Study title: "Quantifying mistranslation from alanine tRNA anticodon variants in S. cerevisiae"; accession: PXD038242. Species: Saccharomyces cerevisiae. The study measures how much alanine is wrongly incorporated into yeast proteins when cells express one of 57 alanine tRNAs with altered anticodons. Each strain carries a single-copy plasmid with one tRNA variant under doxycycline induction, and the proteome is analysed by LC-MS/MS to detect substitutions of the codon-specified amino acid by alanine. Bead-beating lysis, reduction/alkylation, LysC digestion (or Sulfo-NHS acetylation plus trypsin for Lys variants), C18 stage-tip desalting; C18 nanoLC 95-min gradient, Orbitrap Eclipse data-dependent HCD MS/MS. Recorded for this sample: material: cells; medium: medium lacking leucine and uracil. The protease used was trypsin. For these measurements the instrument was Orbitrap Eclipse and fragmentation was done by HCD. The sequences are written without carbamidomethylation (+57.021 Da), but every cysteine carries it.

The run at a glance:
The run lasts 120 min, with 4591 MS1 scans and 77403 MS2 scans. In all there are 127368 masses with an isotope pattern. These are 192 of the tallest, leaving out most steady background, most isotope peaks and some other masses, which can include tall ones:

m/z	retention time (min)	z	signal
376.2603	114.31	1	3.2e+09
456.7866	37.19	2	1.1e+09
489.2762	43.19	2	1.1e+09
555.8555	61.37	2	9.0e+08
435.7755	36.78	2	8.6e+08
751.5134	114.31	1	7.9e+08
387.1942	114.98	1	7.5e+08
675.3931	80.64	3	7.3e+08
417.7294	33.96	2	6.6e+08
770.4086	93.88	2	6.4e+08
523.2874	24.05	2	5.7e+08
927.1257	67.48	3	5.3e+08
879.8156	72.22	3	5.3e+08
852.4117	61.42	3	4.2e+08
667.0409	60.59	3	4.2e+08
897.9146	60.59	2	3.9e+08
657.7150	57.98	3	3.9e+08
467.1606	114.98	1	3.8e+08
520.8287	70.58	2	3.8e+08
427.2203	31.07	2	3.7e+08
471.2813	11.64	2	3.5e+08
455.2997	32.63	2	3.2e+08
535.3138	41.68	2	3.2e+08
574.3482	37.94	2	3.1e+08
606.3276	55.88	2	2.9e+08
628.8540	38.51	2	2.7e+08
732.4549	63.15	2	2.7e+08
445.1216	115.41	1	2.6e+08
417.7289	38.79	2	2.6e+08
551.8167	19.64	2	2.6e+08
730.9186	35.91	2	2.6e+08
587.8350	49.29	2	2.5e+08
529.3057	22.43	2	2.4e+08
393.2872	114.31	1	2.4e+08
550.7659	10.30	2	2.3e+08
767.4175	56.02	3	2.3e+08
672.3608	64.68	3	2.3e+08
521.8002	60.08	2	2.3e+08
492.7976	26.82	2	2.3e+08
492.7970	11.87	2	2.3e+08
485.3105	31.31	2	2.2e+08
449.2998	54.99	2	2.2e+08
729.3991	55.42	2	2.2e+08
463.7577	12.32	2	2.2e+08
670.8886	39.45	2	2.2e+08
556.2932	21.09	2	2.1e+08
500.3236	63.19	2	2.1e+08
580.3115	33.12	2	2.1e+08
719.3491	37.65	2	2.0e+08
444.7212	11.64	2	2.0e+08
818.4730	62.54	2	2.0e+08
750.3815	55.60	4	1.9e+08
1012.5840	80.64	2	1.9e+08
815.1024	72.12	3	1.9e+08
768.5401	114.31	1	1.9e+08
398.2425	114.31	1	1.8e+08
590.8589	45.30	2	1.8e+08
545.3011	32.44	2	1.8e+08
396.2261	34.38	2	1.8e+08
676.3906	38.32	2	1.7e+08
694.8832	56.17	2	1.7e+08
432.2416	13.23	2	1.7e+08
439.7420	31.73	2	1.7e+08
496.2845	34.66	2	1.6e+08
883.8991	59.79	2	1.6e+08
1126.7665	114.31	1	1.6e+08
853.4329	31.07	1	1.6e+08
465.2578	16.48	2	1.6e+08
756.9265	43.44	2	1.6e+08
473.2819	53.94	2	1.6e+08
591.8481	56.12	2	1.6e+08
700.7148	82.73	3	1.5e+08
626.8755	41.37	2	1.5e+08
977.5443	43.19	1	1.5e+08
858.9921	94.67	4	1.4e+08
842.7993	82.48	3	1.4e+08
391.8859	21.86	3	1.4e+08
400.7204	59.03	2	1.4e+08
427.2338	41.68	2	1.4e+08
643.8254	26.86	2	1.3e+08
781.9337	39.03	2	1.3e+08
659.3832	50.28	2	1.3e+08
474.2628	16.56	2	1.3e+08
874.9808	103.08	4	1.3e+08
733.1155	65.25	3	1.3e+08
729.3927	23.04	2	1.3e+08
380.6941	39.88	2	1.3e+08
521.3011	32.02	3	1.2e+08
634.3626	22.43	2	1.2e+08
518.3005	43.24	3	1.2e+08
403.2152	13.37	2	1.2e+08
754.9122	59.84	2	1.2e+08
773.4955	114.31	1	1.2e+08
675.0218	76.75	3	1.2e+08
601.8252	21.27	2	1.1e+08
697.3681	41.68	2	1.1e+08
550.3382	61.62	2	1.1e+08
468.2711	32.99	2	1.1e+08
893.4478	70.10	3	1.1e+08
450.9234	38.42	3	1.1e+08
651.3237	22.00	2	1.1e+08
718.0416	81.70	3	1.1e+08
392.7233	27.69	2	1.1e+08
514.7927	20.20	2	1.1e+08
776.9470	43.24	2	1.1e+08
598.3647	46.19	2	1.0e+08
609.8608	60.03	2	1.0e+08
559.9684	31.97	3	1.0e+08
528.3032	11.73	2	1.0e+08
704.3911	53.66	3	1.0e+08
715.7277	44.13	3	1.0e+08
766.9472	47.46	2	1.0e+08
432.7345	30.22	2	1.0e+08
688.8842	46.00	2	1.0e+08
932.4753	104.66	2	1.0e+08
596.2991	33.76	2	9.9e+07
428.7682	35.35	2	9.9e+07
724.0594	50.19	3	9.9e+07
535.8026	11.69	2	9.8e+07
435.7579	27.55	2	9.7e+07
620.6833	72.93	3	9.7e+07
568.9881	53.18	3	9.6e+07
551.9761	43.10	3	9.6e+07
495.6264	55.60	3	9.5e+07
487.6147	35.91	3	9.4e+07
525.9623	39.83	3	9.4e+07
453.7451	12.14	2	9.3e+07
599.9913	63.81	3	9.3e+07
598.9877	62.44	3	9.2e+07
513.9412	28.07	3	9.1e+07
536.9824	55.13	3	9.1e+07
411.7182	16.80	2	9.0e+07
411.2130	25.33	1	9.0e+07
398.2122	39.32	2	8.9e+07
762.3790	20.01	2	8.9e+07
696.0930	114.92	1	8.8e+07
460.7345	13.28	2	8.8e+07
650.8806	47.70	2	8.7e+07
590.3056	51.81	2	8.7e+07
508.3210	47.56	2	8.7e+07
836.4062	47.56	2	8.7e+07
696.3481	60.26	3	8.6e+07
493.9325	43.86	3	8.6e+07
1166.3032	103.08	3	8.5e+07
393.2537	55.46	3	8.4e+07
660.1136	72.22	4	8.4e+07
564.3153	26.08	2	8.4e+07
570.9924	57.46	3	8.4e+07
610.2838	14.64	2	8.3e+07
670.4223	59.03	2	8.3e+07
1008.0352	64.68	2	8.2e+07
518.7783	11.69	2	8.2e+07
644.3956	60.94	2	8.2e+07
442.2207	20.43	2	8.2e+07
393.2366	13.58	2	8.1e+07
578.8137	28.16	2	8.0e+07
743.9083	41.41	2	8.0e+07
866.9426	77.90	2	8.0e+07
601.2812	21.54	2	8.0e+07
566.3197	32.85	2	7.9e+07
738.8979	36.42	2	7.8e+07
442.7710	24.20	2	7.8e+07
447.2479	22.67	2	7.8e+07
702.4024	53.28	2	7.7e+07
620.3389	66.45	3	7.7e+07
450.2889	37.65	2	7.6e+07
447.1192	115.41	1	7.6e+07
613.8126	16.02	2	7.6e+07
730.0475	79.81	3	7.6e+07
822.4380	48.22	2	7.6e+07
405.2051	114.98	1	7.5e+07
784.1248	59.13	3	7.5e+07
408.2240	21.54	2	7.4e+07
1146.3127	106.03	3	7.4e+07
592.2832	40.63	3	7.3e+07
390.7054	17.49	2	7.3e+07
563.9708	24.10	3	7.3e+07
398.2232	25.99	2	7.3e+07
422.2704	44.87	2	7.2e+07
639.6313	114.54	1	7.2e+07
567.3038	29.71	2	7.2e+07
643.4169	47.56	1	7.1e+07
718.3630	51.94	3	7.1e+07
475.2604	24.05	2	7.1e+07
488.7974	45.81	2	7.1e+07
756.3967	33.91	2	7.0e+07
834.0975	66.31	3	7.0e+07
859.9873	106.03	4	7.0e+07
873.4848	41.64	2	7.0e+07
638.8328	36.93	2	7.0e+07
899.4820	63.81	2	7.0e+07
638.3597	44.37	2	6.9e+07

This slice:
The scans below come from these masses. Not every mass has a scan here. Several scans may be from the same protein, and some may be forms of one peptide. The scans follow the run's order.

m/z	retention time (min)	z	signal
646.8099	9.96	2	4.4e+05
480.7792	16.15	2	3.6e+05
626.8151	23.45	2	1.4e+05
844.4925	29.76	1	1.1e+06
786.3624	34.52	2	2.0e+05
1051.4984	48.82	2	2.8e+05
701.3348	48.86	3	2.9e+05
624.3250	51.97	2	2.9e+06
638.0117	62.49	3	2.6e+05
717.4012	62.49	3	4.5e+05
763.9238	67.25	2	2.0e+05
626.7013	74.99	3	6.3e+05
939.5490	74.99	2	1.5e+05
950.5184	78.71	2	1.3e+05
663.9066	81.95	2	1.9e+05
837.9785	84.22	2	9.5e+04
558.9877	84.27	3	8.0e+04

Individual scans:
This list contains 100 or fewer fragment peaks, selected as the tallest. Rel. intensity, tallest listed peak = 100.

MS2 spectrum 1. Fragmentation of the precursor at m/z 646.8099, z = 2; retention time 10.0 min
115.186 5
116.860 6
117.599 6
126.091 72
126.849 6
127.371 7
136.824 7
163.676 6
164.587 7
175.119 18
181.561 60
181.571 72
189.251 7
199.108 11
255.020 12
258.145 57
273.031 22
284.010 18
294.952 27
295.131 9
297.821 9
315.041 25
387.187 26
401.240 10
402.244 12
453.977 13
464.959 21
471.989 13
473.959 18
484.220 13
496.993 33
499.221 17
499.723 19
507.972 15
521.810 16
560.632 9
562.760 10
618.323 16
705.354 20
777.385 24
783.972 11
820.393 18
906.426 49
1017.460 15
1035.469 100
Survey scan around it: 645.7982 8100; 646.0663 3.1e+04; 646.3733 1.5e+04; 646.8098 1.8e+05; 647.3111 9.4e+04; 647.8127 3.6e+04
Possible peptides:
* SK[+42.0106]ESNSSEGK[+42.0106]R (confidence 0.90)
From: SIT4-associating protein SAP185 (SAP185, P40856)
Ion assignments: {"y(1) +R": 175.119, "y(3) +GK[+42.0106]": 402.244, "y(5) +SE": 618.323, "y(6) +S": 705.354, "y(8) +SN": 906.426, "y(9) +E": 1035.469, "b(2) +SK[+42.0106]": 258.145, "b(3) +E": 387.187, "y(9)-H2O": 1017.460, "imm. K(ac)-NH3": 126.091}

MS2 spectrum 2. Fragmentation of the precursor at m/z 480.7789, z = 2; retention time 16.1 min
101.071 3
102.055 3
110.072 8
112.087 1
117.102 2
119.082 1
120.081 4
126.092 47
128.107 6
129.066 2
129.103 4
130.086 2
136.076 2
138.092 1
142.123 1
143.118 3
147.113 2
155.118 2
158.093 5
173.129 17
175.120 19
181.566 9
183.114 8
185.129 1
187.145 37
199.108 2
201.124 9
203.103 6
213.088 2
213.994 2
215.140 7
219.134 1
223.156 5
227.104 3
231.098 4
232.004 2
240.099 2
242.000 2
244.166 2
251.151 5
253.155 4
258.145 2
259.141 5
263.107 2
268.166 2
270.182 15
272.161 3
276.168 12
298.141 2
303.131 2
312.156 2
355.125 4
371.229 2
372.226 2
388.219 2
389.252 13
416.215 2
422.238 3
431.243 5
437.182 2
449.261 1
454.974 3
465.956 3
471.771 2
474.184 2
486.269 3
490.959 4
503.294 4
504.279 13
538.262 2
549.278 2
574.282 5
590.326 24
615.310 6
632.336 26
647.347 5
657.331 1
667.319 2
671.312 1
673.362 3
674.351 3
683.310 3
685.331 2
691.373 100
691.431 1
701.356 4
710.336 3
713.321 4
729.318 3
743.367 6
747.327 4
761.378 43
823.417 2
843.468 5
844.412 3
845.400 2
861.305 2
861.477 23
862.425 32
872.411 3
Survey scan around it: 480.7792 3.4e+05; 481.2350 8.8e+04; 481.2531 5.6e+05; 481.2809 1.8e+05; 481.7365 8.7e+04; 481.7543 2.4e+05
Possible peptides:
* VK[+42.0106]TSNLTR (confidence 0.99)
From: Protein ECM3 (ECM3, Q99252)
Ion assignments: {"y(1) +R": 175.120, "y(2) +T": 276.168, "y(3) +L": 389.252, "y(4) +N": 503.294, "y(5) +S": 590.326, "y(6) +T": 691.373, "y(7) +K[+42.0106]": 861.477, "y(7)(2+)": 431.243, "b(2) +VK[+42.0106]": 270.182, "b(3) +T": 371.229, "y(1)-NH3": 158.093, "y(2)-NH3": 259.141, "y(3)-NH3": 372.226, "y(4)-NH3": 486.269, "y(6)-H2O": 673.362, "y(6)-NH3": 674.351, "y(7)-H2O": 843.468, "y(7)-H2O(2+)": 422.238, "b(2)-NH3": 253.155, "p-H2O(2+)": 471.771, "int TSN": 303.131, "int TSNL": 416.215, "imm. R-NH3": 112.087, "imm. K(ac)-NH3": 126.092, "imm. K(ac)": 143.118}
Likely co-fragmented peptide: VTEQDITR (2+, m/z 481.25): b(2) 201.124, y(4) 504.279, y(5) 632.336, y(6) 761.378, y(7) 862.425

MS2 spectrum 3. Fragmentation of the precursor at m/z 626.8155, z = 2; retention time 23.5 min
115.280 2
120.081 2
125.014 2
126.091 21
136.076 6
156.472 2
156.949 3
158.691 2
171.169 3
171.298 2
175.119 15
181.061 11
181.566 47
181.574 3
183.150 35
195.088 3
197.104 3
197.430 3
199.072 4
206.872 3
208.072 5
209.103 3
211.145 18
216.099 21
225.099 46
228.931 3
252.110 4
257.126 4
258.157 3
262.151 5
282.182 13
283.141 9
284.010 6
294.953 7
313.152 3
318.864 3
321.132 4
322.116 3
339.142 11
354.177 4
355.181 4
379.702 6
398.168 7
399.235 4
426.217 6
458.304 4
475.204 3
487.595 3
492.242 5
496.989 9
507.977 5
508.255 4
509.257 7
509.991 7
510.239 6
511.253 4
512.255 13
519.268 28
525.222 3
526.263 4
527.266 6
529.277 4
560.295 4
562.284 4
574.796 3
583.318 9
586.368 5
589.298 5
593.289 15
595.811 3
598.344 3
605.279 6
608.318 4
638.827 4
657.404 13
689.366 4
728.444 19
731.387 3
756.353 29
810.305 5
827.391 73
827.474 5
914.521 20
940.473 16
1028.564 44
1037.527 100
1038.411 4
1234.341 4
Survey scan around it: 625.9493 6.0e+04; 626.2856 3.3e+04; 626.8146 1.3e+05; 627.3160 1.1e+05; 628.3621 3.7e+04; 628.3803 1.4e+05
Possible peptides:
* SQPIAYTTESR (confidence 0.99)
From: Protein ECM3 (ECM3, Q99252)
Ion assignments: {"y(1) +R": 175.119, "y(2) +S": 262.151, "y(4) +TE": 492.242, "y(5) +T": 593.289, "y(6) +Y": 756.353, "y(7) +A": 827.391, "y(8) +I": 940.473, "y(9) +P": 1037.527, "y(9)(2+)": 519.268, "b(2) +SQ": 216.099, "b(3) +P": 313.152, "b(2)-NH3": 199.072, "int PIA": 282.182, "imm. Y": 136.076}

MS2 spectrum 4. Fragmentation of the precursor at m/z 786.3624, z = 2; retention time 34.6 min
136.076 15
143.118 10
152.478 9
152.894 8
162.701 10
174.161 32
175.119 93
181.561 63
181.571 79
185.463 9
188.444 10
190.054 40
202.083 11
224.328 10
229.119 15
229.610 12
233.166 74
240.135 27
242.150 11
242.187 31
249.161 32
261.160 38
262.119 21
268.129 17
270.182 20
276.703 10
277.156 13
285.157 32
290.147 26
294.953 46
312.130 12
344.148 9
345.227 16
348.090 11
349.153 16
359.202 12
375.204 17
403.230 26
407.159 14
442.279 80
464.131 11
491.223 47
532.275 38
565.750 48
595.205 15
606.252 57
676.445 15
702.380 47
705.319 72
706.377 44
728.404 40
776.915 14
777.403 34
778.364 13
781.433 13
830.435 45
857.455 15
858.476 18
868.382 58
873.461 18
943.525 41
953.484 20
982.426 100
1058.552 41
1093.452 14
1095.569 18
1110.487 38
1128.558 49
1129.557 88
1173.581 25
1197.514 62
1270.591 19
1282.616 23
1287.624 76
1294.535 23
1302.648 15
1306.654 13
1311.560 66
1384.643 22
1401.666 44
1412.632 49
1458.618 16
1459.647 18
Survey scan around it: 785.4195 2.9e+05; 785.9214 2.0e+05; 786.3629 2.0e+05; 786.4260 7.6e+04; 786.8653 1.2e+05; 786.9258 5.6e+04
Possible peptides:
* IFNSQNYVDSNDR (confidence 0.99)
From: SIT4-associating protein SAP185 (SAP185, P40856)
Ion assignments: {"y(1) +R": 175.119, "y(2) +D": 290.147, "y(4) +SN": 491.223, "y(5) +D": 606.252, "y(6) +V": 705.319, "y(7) +Y": 868.382, "y(8) +N": 982.426, "y(9) +Q": 1110.487, "y(10) +S": 1197.514, "y(11) +N": 1311.560, "y(12) +F": 1458.618, "b(2) +IF": 261.160, "b(3) +N": 375.204, "y(9)-NH3": 1093.452, "y(11)-NH3": 1294.535, "a(2)": 233.166, "int FNS": 349.153, "imm. Y": 136.076}

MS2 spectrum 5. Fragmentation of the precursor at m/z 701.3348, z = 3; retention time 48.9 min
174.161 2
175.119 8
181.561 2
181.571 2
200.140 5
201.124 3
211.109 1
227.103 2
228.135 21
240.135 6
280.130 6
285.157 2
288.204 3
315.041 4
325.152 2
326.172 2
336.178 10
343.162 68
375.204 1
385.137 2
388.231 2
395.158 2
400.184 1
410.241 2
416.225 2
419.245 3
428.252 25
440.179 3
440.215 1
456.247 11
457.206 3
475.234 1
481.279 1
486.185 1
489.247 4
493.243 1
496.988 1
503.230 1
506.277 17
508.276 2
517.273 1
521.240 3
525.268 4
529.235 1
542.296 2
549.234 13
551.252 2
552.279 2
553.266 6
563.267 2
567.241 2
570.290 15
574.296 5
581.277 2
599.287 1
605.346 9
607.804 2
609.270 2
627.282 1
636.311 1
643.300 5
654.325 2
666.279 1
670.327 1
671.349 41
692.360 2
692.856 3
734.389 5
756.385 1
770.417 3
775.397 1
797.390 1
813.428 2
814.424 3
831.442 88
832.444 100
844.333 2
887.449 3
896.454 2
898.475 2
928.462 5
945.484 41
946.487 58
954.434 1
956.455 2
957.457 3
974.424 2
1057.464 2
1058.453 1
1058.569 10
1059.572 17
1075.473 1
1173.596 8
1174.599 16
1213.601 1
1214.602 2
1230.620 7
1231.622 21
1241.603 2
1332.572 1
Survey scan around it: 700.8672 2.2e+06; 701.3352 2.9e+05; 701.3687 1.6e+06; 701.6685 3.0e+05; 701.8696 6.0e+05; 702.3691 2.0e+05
Possible peptides:
* LNFNPDSDATEQVPGEVNR (confidence 0.90)
From: SIT4-associating protein SAP185 (SAP185, P40856)
Ion assignments: {"y(1) +R": 175.119, "y(3) +VN": 388.231, "y(4) +E": 517.273, "y(5) +G": 574.296, "y(6) +P": 671.349, "y(6)(2+)": 336.178, "y(7) +V": 770.417, "y(8) +Q": 898.475, "b(2) +LN": 228.135, "b(3) +F": 375.204, "b(4) +N": 489.247, "b(9)": 974.424, "b(10) +T": 1075.473, "b(12) +EQ": 1332.572, "y(6)-NH3": 654.325, "b(2)-NH3": 211.109, "b(10)-H2O": 1057.464, "b(10)-NH3": 1058.453, "a(2)": 200.140}

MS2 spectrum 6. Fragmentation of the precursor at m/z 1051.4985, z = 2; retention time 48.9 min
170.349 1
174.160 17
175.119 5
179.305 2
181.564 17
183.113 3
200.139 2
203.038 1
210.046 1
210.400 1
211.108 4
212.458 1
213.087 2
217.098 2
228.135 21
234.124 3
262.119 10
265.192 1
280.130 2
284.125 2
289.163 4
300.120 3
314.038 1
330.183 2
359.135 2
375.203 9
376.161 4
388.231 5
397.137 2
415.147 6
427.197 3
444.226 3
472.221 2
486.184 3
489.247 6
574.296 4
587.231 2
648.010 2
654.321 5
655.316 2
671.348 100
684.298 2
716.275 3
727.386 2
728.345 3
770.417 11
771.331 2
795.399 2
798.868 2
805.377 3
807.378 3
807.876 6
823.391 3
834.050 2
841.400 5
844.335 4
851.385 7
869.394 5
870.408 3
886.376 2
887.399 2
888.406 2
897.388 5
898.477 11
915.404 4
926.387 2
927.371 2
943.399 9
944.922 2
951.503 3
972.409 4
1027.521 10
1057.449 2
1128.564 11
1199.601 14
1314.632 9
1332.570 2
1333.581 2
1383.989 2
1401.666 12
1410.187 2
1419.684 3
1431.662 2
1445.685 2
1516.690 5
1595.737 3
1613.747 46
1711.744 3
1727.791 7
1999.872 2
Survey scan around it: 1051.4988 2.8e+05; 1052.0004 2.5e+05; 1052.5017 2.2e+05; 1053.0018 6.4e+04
The same neutral mass as scan 5, in a different charge state and at about the same time. Recurring here: that scan's b(4), b(12), y(1), y(3), y(5), y(6), y(7) and y(8).
Possible peptides:
* LNFNPDSDATEQVPGEVNR (confidence 0.99)
From: SIT4-associating protein SAP185 (SAP185, P40856)
Ion assignments: {"y(1) +R": 175.119, "y(2) +N": 289.163, "y(3) +V": 388.231, "y(5) +GE": 574.296, "y(6) +P": 671.348, "y(7) +V": 770.417, "y(8) +Q": 898.477, "y(9) +E": 1027.521, "y(10) +T": 1128.564, "y(11) +A": 1199.601, "y(12) +D": 1314.632, "y(13) +S": 1401.666, "y(14) +D": 1516.690, "y(15) +P": 1613.747, "y(15)(2+)": 807.378, "y(16) +N": 1727.791, "b(2) +LN": 228.135, "b(3) +F": 375.203, "b(4) +N": 489.247, "b(12)": 1332.570, "y(6)-NH3": 654.321, "y(15)-H2O": 1595.737, "y(15)-NH3(2+)": 798.868, "b(2)-NH3": 211.108, "b(4)-NH3": 472.221, "b(6)-NH3": 684.298, "b(7)-NH3": 771.331, "a(2)": 200.139, "int PD": 213.087, "int NF-CO": 234.124, "int NF": 262.119, "int PGE": 284.125, "int PDS": 300.120, "int NFN": 376.161, "int PDSD": 415.147, "int PDSDA": 486.184, "int PDSDAT": 587.231, "y(15)(2+)+i": 807.876, "b(12)+i": 1333.581}

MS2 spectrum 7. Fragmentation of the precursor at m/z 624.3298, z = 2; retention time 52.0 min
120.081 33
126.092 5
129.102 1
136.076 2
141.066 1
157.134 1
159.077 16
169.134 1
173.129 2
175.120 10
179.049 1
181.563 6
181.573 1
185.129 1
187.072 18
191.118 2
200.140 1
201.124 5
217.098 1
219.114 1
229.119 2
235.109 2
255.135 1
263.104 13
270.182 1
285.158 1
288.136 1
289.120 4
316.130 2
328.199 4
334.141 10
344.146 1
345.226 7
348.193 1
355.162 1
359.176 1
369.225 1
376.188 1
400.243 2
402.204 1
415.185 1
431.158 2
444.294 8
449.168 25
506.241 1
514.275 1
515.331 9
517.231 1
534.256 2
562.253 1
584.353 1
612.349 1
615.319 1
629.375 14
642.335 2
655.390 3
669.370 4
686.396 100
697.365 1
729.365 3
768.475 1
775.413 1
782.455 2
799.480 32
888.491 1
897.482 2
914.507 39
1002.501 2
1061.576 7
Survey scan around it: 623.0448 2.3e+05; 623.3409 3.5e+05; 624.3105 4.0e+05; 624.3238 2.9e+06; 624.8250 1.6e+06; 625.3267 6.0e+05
Possible peptides:
* DAFDIGNAVK[+42.0106]R (confidence 0.90)
From: Serine/threonine-protein kinase RCK2 (RCK2, P38623)
Ion assignments: {"y(1) +R": 175.120, "y(2) +K[+42.0106]": 345.226, "y(3) +V": 444.294, "y(4) +A": 515.331, "y(5) +N": 629.375, "y(6) +G": 686.396, "y(7) +I": 799.480, "y(7)(2+)": 400.243, "y(8) +D": 914.507, "y(9) +F": 1061.576, "b(2) +DA": 187.072, "b(3) +F": 334.141, "b(4) +D": 449.168, "b(5) +I": 562.253, "y(2)-NH3": 328.199, "y(5)-NH3": 612.349, "y(6)-NH3": 669.370, "y(7)-NH3": 782.455, "y(8)-NH3": 897.482, "b(3)-H2O": 316.130, "b(4)-H2O": 431.158, "a(2)": 159.077, "a(5)": 534.256, "p-H2O(2+)": 615.319, "int AF-CO": 191.118, "int DI-CO": 201.124, "int AF": 219.114, "int DI": 229.119, "int FD-CO": 235.109, "int FD": 263.104, "int VK[+42.0106]": 270.182, "int IGN": 285.158, "int FDI": 376.188, "imm. F": 120.081, "imm. K(ac)-NH3": 126.092}

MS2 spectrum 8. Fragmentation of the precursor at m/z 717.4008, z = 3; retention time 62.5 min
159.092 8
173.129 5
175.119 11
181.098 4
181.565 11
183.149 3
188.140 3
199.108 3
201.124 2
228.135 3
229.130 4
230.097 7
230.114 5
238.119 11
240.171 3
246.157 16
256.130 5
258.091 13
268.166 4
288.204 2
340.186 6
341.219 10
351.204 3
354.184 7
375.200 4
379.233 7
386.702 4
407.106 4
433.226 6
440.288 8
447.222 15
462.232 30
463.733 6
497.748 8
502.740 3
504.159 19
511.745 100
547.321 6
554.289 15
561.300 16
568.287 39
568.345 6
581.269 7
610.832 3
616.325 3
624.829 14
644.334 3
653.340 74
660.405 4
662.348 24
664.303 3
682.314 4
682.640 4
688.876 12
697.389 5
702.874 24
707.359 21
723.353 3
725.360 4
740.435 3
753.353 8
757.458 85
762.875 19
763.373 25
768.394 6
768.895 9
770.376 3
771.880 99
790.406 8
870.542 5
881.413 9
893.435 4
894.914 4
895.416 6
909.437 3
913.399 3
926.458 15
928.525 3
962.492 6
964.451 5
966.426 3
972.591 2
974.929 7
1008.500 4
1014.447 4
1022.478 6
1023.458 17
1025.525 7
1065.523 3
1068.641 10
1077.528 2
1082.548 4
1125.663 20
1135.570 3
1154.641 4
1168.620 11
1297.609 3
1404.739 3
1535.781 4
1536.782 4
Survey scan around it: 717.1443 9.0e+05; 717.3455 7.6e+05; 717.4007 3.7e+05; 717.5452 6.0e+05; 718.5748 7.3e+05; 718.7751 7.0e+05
Possible peptides:
* K[+42.0106]K[+42.0106]VQENDVGPTIPISATIR (confidence 0.90)
From: Serine/threonine-protein kinase RCK2 (RCK2, P38623)
Ion assignments: {"y(1) +R": 175.119, "y(2) +I": 288.204, "y(5) +SAT": 547.321, "y(6) +I": 660.405, "y(7) +P": 757.458, "y(7)(2+)": 379.233, "y(8) +I": 870.542, "y(10) +PT": 1068.641, "y(11) +G": 1125.663, "b(2) +K[+42.0106]K[+42.0106]": 341.219, "b(3) +V": 440.288, "b(4) +Q": 568.345, "b(5) +E": 697.389, "b(7) +ND": 926.458, "b(7)(2+)": 463.733, "b(8) +V": 1025.525, "b(9) +G": 1082.548, "y(7)-NH3": 740.435, "b(7)-NH3": 909.437, "b(8)-NH3": 1008.500, "b(9)-NH3": 1065.523, "int GPT-H2O": 238.119, "int GPT": 256.130}

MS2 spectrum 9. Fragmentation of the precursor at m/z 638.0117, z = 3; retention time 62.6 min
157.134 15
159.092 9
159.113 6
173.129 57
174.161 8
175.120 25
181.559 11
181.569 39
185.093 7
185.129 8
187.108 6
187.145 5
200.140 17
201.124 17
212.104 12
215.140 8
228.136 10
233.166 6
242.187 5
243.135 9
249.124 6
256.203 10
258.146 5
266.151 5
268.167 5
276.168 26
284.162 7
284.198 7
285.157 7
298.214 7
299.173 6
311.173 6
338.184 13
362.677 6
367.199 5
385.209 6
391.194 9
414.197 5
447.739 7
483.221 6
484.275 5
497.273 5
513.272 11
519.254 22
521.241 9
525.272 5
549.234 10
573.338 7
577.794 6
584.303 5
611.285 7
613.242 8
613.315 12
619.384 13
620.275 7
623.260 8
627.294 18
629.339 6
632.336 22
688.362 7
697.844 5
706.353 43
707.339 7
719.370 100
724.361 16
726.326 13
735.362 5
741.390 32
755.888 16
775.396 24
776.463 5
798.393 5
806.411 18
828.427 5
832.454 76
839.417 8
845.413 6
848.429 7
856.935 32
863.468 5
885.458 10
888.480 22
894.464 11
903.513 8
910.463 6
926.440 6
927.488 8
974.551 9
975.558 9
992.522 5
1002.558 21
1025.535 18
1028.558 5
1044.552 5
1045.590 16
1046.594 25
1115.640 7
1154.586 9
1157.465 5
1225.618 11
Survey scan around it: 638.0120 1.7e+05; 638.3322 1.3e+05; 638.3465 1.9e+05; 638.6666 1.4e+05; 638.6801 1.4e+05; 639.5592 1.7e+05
Possible peptides:
* VSPNVGDQLK[+42.0106]ISLQDTR (confidence 0.99)
From: SIT4-associating protein SAP185 (SAP185, P40856)
Ion assignments: {"y(1) +R": 175.120, "y(2) +T": 276.168, "y(3) +D": 391.194, "y(4) +Q": 519.254, "y(5) +L": 632.336, "y(6) +S": 719.370, "y(7) +I": 832.454, "y(8) +K[+42.0106]": 1002.558, "y(9) +L": 1115.640, "y(15)(2+)": 863.468, "b(2) +VS": 187.108, "b(3) +P": 284.162, "b(5) +NV": 497.273, "b(9)": 910.463, "y(14)-NH3(2+)": 806.411, "b(3)-H2O": 266.151, "a(2)": 159.113, "int PNV": 311.173, "int GDQL": 414.197, "int PNVGD": 483.221}

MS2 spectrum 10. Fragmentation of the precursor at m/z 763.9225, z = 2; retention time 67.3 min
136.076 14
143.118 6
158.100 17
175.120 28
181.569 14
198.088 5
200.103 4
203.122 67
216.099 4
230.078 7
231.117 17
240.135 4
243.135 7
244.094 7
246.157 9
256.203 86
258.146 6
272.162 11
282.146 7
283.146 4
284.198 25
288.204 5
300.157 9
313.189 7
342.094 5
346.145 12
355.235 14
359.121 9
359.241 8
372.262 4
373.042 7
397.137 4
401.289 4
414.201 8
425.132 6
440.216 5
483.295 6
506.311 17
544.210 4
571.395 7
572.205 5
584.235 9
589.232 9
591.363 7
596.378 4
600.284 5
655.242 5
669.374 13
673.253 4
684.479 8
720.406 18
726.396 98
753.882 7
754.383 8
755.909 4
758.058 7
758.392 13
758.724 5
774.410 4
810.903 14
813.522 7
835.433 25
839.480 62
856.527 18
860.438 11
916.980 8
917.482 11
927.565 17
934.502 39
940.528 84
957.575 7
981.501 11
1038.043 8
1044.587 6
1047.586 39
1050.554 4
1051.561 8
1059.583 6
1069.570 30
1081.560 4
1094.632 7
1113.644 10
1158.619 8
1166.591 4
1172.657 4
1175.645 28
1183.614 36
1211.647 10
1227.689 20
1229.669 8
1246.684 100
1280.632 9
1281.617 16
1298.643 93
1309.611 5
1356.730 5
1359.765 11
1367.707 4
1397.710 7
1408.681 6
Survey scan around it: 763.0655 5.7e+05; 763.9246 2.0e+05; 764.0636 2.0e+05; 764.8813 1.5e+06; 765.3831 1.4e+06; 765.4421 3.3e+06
Possible peptides:
* K[+42.0106]ENWNEIK[+42.0106]LLR (confidence 0.40)
From: DNA polymerase alpha-associated DNA helicase A (HCS1, P34243), if the peptide is right
Ion assignments: {"y(1) +R": 175.120, "y(2) +L": 288.204, "y(3) +L": 401.289, "y(4) +K[+42.0106]": 571.395, "y(5) +I": 684.479, "y(6) +E": 813.522, "y(7) +N": 927.565, "y(8) +W": 1113.644, "y(9) +N": 1227.689, "y(10) +E": 1356.730, "b(2) +K[+42.0106]E": 300.157, "b(3) +N": 414.201, "b(4) +W": 600.284, "b(2)-H2O": 282.146, "a(1)": 143.118, "a(2)": 272.162}

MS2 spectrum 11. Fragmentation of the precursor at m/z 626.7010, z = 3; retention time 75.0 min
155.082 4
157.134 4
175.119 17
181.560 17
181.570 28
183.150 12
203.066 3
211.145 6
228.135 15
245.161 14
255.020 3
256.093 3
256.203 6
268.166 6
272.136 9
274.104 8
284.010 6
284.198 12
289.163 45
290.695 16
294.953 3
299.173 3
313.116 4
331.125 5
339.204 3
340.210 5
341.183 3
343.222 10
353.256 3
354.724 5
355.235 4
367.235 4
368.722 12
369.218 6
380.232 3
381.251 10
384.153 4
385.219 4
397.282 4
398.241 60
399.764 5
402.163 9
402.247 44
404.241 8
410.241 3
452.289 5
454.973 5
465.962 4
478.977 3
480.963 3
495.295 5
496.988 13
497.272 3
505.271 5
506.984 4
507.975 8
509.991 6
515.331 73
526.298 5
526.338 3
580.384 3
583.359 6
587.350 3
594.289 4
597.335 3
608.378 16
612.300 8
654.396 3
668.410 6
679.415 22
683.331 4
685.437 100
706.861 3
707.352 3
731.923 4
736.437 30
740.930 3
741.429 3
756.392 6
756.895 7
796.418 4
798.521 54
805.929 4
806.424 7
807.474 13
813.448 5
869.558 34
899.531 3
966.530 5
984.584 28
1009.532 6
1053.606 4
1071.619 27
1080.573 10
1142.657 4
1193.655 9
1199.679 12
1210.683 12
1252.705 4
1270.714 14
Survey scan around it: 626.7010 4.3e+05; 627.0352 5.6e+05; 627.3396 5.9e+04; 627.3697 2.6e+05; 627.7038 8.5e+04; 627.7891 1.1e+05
Possible peptides:
* GK[+42.0106]K[+42.0106]PIAGASDALK[+42.0106]LLNR (confidence 0.55)
* [+42.0106]-GKK[+42.0106]PIAGASDALK[+42.0106]LLNR (confidence 0.15)
The fragments leave the site open.
From: Mitochondrial hydrolase YKR070W (YKR070W, P36151), if the peptide is right
Ion assignments, assuming the first: {"y(1) +R": 175.119, "y(2) +N": 289.163, "y(3) +L": 402.247, "y(4) +L": 515.331, "y(5) +K[+42.0106]": 685.437, "y(5)(2+)": 343.222, "y(6) +L": 798.521, "y(6)(2+)": 399.764, "y(7) +A": 869.558, "y(8) +D": 984.584, "y(9) +S": 1071.619, "y(10) +A": 1142.657, "y(11) +G": 1199.679, "y(12) +A": 1270.714, "y(14)(2+) +PI": 740.930, "b(2) +GK[+42.0106]": 228.135, "b(3) +K[+42.0106]": 398.241, "b(4) +P": 495.295, "b(5) +I": 608.378, "b(6) +A": 679.415, "b(6)(2+)": 340.210, "b(7) +G": 736.437, "b(7)(2+)": 368.722, "b(8) +A": 807.474, "b(8)(2+)": 404.241, "b(10) +SD": 1009.532, "b(10)(2+)": 505.271, "b(11) +A": 1080.573, "b(12) +L": 1193.655, "b(12)(2+)": 597.335, "y(2)-NH3": 272.136, "y(3)-NH3": 385.219, "y(5)-NH3": 668.410, "y(9)-H2O": 1053.606, "y(12)-H2O": 1252.705, "y(14)-H2O(2+)": 731.923, "b(3)-H2O": 380.232, "a(5)": 580.384, "int PI-CO": 183.150, "int SD": 203.066, "int PI": 211.145, "int ASD-H2O": 256.093, "int LK[+42.0106]-CO": 256.203, "int K[+42.0106]P": 268.166, "int ASD": 274.104, "int LK[+42.0106]": 284.198, "int GASD": 331.125, "int PIAG": 339.204, "int ALK[+42.0106]": 355.235, "int K[+42.0106]PI": 381.251, "int LK[+42.0106]L": 397.282, "int PIAGA": 410.241, "int K[+42.0106]PIA": 452.289, "int PIAGAS": 497.272, "y(14)(2+)+i": 741.429}

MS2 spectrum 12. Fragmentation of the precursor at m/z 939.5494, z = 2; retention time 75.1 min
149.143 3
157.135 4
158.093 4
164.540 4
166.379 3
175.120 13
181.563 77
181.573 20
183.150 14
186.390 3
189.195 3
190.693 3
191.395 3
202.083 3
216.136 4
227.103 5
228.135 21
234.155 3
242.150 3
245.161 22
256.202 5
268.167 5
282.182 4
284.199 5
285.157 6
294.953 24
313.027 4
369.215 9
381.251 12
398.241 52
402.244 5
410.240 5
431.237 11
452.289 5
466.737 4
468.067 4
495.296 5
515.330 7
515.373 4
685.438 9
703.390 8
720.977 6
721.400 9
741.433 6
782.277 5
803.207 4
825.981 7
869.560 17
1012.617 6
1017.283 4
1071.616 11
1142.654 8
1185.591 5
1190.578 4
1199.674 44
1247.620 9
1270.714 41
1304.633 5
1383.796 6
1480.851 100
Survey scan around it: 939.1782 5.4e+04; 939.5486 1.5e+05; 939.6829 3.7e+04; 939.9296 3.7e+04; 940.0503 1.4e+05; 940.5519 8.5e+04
Possible peptides:
* GK[+42.0106]K[+42.0106]PIAGASDALK[+42.0106]LLNR (confidence 0.90)
From: Mitochondrial hydrolase YKR070W (YKR070W, P36151)
Ion assignments: {"y(1) +R": 175.120, "y(3) +LN": 402.244, "y(4) +L": 515.330, "y(5) +K[+42.0106]": 685.438, "y(7) +AL": 869.560, "y(9) +SD": 1071.616, "y(10) +A": 1142.654, "y(11) +G": 1199.674, "y(12) +A": 1270.714, "y(13) +I": 1383.796, "y(14) +P": 1480.851, "y(15)(2+) +K[+42.0106]": 825.981, "b(2) +GK[+42.0106]": 228.135, "b(3) +K[+42.0106]": 398.241, "b(4) +P": 495.296, "y(1)-NH3": 158.093, "int IAG": 242.150, "int LK[+42.0106]-CO": 256.202, "int K[+42.0106]P": 268.167, "int PIA": 282.182, "int LK[+42.0106]": 284.199, "int K[+42.0106]PI": 381.251, "int PIAGA": 410.240, "int K[+42.0106]PIA": 452.289}

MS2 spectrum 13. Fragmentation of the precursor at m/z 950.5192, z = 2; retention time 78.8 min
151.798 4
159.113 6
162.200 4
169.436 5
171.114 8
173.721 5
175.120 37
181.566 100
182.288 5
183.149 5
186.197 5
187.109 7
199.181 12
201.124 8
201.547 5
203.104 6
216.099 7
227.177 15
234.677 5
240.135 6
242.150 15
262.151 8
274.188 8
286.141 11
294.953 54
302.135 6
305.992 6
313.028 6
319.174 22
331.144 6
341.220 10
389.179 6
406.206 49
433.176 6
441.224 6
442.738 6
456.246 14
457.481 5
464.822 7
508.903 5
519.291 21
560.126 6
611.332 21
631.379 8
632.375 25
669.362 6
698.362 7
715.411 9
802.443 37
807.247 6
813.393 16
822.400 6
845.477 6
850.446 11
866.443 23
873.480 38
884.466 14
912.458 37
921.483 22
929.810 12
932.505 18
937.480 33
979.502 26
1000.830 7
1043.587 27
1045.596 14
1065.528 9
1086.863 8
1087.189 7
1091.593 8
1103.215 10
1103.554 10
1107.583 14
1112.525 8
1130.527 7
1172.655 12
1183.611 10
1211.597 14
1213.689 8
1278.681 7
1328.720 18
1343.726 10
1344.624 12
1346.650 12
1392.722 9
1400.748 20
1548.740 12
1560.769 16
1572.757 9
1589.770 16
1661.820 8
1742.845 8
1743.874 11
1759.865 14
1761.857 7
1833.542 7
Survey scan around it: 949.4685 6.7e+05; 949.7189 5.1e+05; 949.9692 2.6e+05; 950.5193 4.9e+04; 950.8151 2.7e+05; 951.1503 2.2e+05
Possible peptides:
* ILICGPSNISVDTILER (confidence 0.90)
From: DNA polymerase alpha-associated DNA helicase A (HCS1, P34243)
Ion assignments: {"y(1) +R": 175.120, "y(5)": 631.379, "y(7) +VD": 845.477, "y(8) +S": 932.505, "y(9) +I": 1045.596, "y(12) +PSN": 1343.726, "y(13) +G": 1400.748, "y(14) +C": 1560.769, "b(2) +IL": 227.177, "a(2)": 199.181}

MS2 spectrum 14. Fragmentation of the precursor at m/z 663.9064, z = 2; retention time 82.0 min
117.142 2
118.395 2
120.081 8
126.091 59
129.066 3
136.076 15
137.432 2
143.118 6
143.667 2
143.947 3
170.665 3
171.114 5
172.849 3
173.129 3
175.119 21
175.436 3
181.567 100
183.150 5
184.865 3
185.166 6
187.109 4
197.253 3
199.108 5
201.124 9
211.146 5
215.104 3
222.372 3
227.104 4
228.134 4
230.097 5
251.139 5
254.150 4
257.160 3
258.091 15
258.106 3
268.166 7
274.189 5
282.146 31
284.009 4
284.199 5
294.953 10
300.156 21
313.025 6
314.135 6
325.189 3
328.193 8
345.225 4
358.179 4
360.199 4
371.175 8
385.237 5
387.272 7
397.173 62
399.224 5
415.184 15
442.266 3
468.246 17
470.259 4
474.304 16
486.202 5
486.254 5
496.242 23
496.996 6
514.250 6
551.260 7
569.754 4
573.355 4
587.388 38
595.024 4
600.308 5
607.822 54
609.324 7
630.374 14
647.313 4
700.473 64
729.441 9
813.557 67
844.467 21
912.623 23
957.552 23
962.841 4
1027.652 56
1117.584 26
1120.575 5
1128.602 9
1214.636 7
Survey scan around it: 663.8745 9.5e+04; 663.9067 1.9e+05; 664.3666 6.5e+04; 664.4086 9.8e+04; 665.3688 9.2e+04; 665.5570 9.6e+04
Possible peptides:
* EK[+42.0106]DVIILSLVR (confidence 0.99)
From: DNA polymerase alpha-associated DNA helicase A (HCS1, P34243)
Ion assignments: {"y(1) +R": 175.119, "y(2) +V": 274.189, "y(3) +L": 387.272, "y(4) +S": 474.304, "y(5) +L": 587.388, "y(6) +I": 700.473, "y(7) +I": 813.557, "y(8) +V": 912.623, "y(9) +D": 1027.652, "b(2) +EK[+42.0106]": 300.156, "b(3) +D": 415.184, "b(4) +V": 514.250, "y(2)-NH3": 257.160, "b(2)-H2O": 282.146, "b(3)-H2O": 397.173, "b(4)-H2O": 496.242, "b(5)-H2O": 609.324, "a(4)": 486.254, "int LS-CO": 173.129, "int DV-CO": 187.109, "int LS": 201.124, "int DV": 215.104, "imm. K(ac)-NH3": 126.091, "imm. K(ac)": 143.118}

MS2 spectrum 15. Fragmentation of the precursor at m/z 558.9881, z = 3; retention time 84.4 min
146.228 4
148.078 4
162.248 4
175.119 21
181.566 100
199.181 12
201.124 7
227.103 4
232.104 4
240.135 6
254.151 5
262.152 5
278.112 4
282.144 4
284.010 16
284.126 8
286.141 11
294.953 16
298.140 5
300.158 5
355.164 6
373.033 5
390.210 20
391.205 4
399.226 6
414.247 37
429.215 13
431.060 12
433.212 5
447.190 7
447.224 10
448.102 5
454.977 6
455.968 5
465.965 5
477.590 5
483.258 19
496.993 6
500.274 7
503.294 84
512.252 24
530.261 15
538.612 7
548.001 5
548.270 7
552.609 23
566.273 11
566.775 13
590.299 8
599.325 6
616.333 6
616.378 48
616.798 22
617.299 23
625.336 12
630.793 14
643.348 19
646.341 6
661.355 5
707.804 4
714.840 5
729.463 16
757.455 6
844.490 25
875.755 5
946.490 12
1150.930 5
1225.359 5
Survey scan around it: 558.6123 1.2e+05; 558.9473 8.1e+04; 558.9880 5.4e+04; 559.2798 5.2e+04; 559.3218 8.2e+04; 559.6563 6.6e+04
Possible peptides:
* EFK[+42.0106]TIK[+42.0106]DLIIQSR (confidence 0.75)
From: DNA polymerase alpha-associated DNA helicase A (HCS1, P34243), if the peptide is right
Ion assignments: {"y(1) +R": 175.119, "y(2) +S": 262.152, "y(3) +Q": 390.210, "y(4) +I": 503.294, "y(5) +I": 616.378, "y(6) +L": 729.463, "y(7) +D": 844.490, "b(3) +EFK[+42.0106]": 447.224, "b(4) +T": 548.270, "b(5) +I": 661.355, "b(7) +K[+42.0106]D": 946.490, "b(3)-H2O": 429.215, "b(4)-H2O": 530.261, "b(5)-H2O": 643.348, "int IK[+42.0106]D": 399.226, "int TIK[+42.0106]D": 500.274}

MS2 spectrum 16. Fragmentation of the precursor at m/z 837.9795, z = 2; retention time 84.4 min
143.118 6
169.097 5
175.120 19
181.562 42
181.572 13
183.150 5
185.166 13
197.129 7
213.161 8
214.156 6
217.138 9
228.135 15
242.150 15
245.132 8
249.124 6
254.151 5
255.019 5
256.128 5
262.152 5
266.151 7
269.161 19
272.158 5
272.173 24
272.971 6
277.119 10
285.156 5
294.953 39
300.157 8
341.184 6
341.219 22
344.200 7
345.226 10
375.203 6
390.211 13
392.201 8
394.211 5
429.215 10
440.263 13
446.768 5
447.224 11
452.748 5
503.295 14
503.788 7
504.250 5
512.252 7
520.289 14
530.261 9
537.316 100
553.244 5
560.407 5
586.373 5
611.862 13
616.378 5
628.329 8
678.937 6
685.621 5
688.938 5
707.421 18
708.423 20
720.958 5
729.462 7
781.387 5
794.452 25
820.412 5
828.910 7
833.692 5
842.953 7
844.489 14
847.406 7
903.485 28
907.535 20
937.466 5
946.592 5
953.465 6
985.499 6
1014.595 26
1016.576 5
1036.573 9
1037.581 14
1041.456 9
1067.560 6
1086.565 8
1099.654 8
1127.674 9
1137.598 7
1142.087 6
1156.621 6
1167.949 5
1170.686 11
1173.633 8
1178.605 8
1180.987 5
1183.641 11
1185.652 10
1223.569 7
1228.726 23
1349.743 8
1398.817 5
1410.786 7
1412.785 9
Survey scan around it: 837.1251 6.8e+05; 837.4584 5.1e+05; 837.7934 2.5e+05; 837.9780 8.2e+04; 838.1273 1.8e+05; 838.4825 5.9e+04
Possible peptides:
* EFK[+42.0106]TIK[+42.0106]DLIIQSR (confidence 0.90)
From: DNA polymerase alpha-associated DNA helicase A (HCS1, P34243)
Ion assignments: {"y(1) +R": 175.120, "y(2) +S": 262.152, "y(3) +Q": 390.211, "y(4) +I": 503.295, "y(5) +I": 616.378, "y(6) +L": 729.462, "y(7) +D": 844.489, "y(8) +K[+42.0106]": 1014.595, "y(9) +I": 1127.674, "y(10) +T": 1228.726, "b(2) +EF": 277.119, "b(3) +K[+42.0106]": 447.224, "b(3)-H2O": 429.215, "b(4)-H2O": 530.261, "a(2)": 249.124, "imm. K(ac)": 143.118}

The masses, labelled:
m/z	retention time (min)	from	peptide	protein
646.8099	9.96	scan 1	SK[+42.0106]ESNSSEGK[+42.0106]R	SAP185
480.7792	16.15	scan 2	VK[+42.0106]TSNLTR	ECM3
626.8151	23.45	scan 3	SQPIAYTTESR	ECM3
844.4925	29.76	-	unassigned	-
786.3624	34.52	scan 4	IFNSQNYVDSNDR	SAP185
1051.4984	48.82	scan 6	LNFNPDSDATEQVPGEVNR	SAP185
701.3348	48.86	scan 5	LNFNPDSDATEQVPGEVNR	SAP185
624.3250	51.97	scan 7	DAFDIGNAVK[+42.0106]R	RCK2
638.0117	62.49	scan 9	VSPNVGDQLK[+42.0106]ISLQDTR	SAP185
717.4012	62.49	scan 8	K[+42.0106]K[+42.0106]VQENDVGPTIPISATIR	RCK2
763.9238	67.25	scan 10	K[+42.0106]ENWNEIK[+42.0106]LLR (only a guess)	HCS1, if the peptide is right
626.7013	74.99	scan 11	GK[+42.0106]K[+42.0106]PIAGASDALK[+42.0106]LLNR (uncertain)	YKR070W, if the peptide is right
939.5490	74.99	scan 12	GK[+42.0106]K[+42.0106]PIAGASDALK[+42.0106]LLNR	YKR070W
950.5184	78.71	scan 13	ILICGPSNISVDTILER	HCS1
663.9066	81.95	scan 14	EK[+42.0106]DVIILSLVR	HCS1
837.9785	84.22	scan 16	EFK[+42.0106]TIK[+42.0106]DLIIQSR	HCS1
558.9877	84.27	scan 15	EFK[+42.0106]TIK[+42.0106]DLIIQSR (uncertain)	HCS1, if the peptide is right

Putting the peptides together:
- Scans 1, 4, 5, 6 and 9: 4 peptides of SIT4-associating protein SAP185 (SAP185, P40856). These scans cover residues 511-523, 624-640, 848-858 and 877-895 of its 1058 residues.
- Scans 2 and 3: 2 peptides of Protein ECM3 (ECM3, Q99252). These scans cover residues 291-301 and 379-386 of its 613 residues.
- Scans 7 and 8: 2 peptides of Serine/threonine-protein kinase RCK2 (RCK2, P38623). These scans cover residues 528-538 and 591-609 of its 610 residues.
- Scans 13, 14 and 16: 3 peptides of DNA polymerase alpha-associated DNA helicase A (HCS1, P34243). These scans cover residues 255-271, 350-362 and 607-617 of its 683 residues. Scans 10 and 15 may belong here too.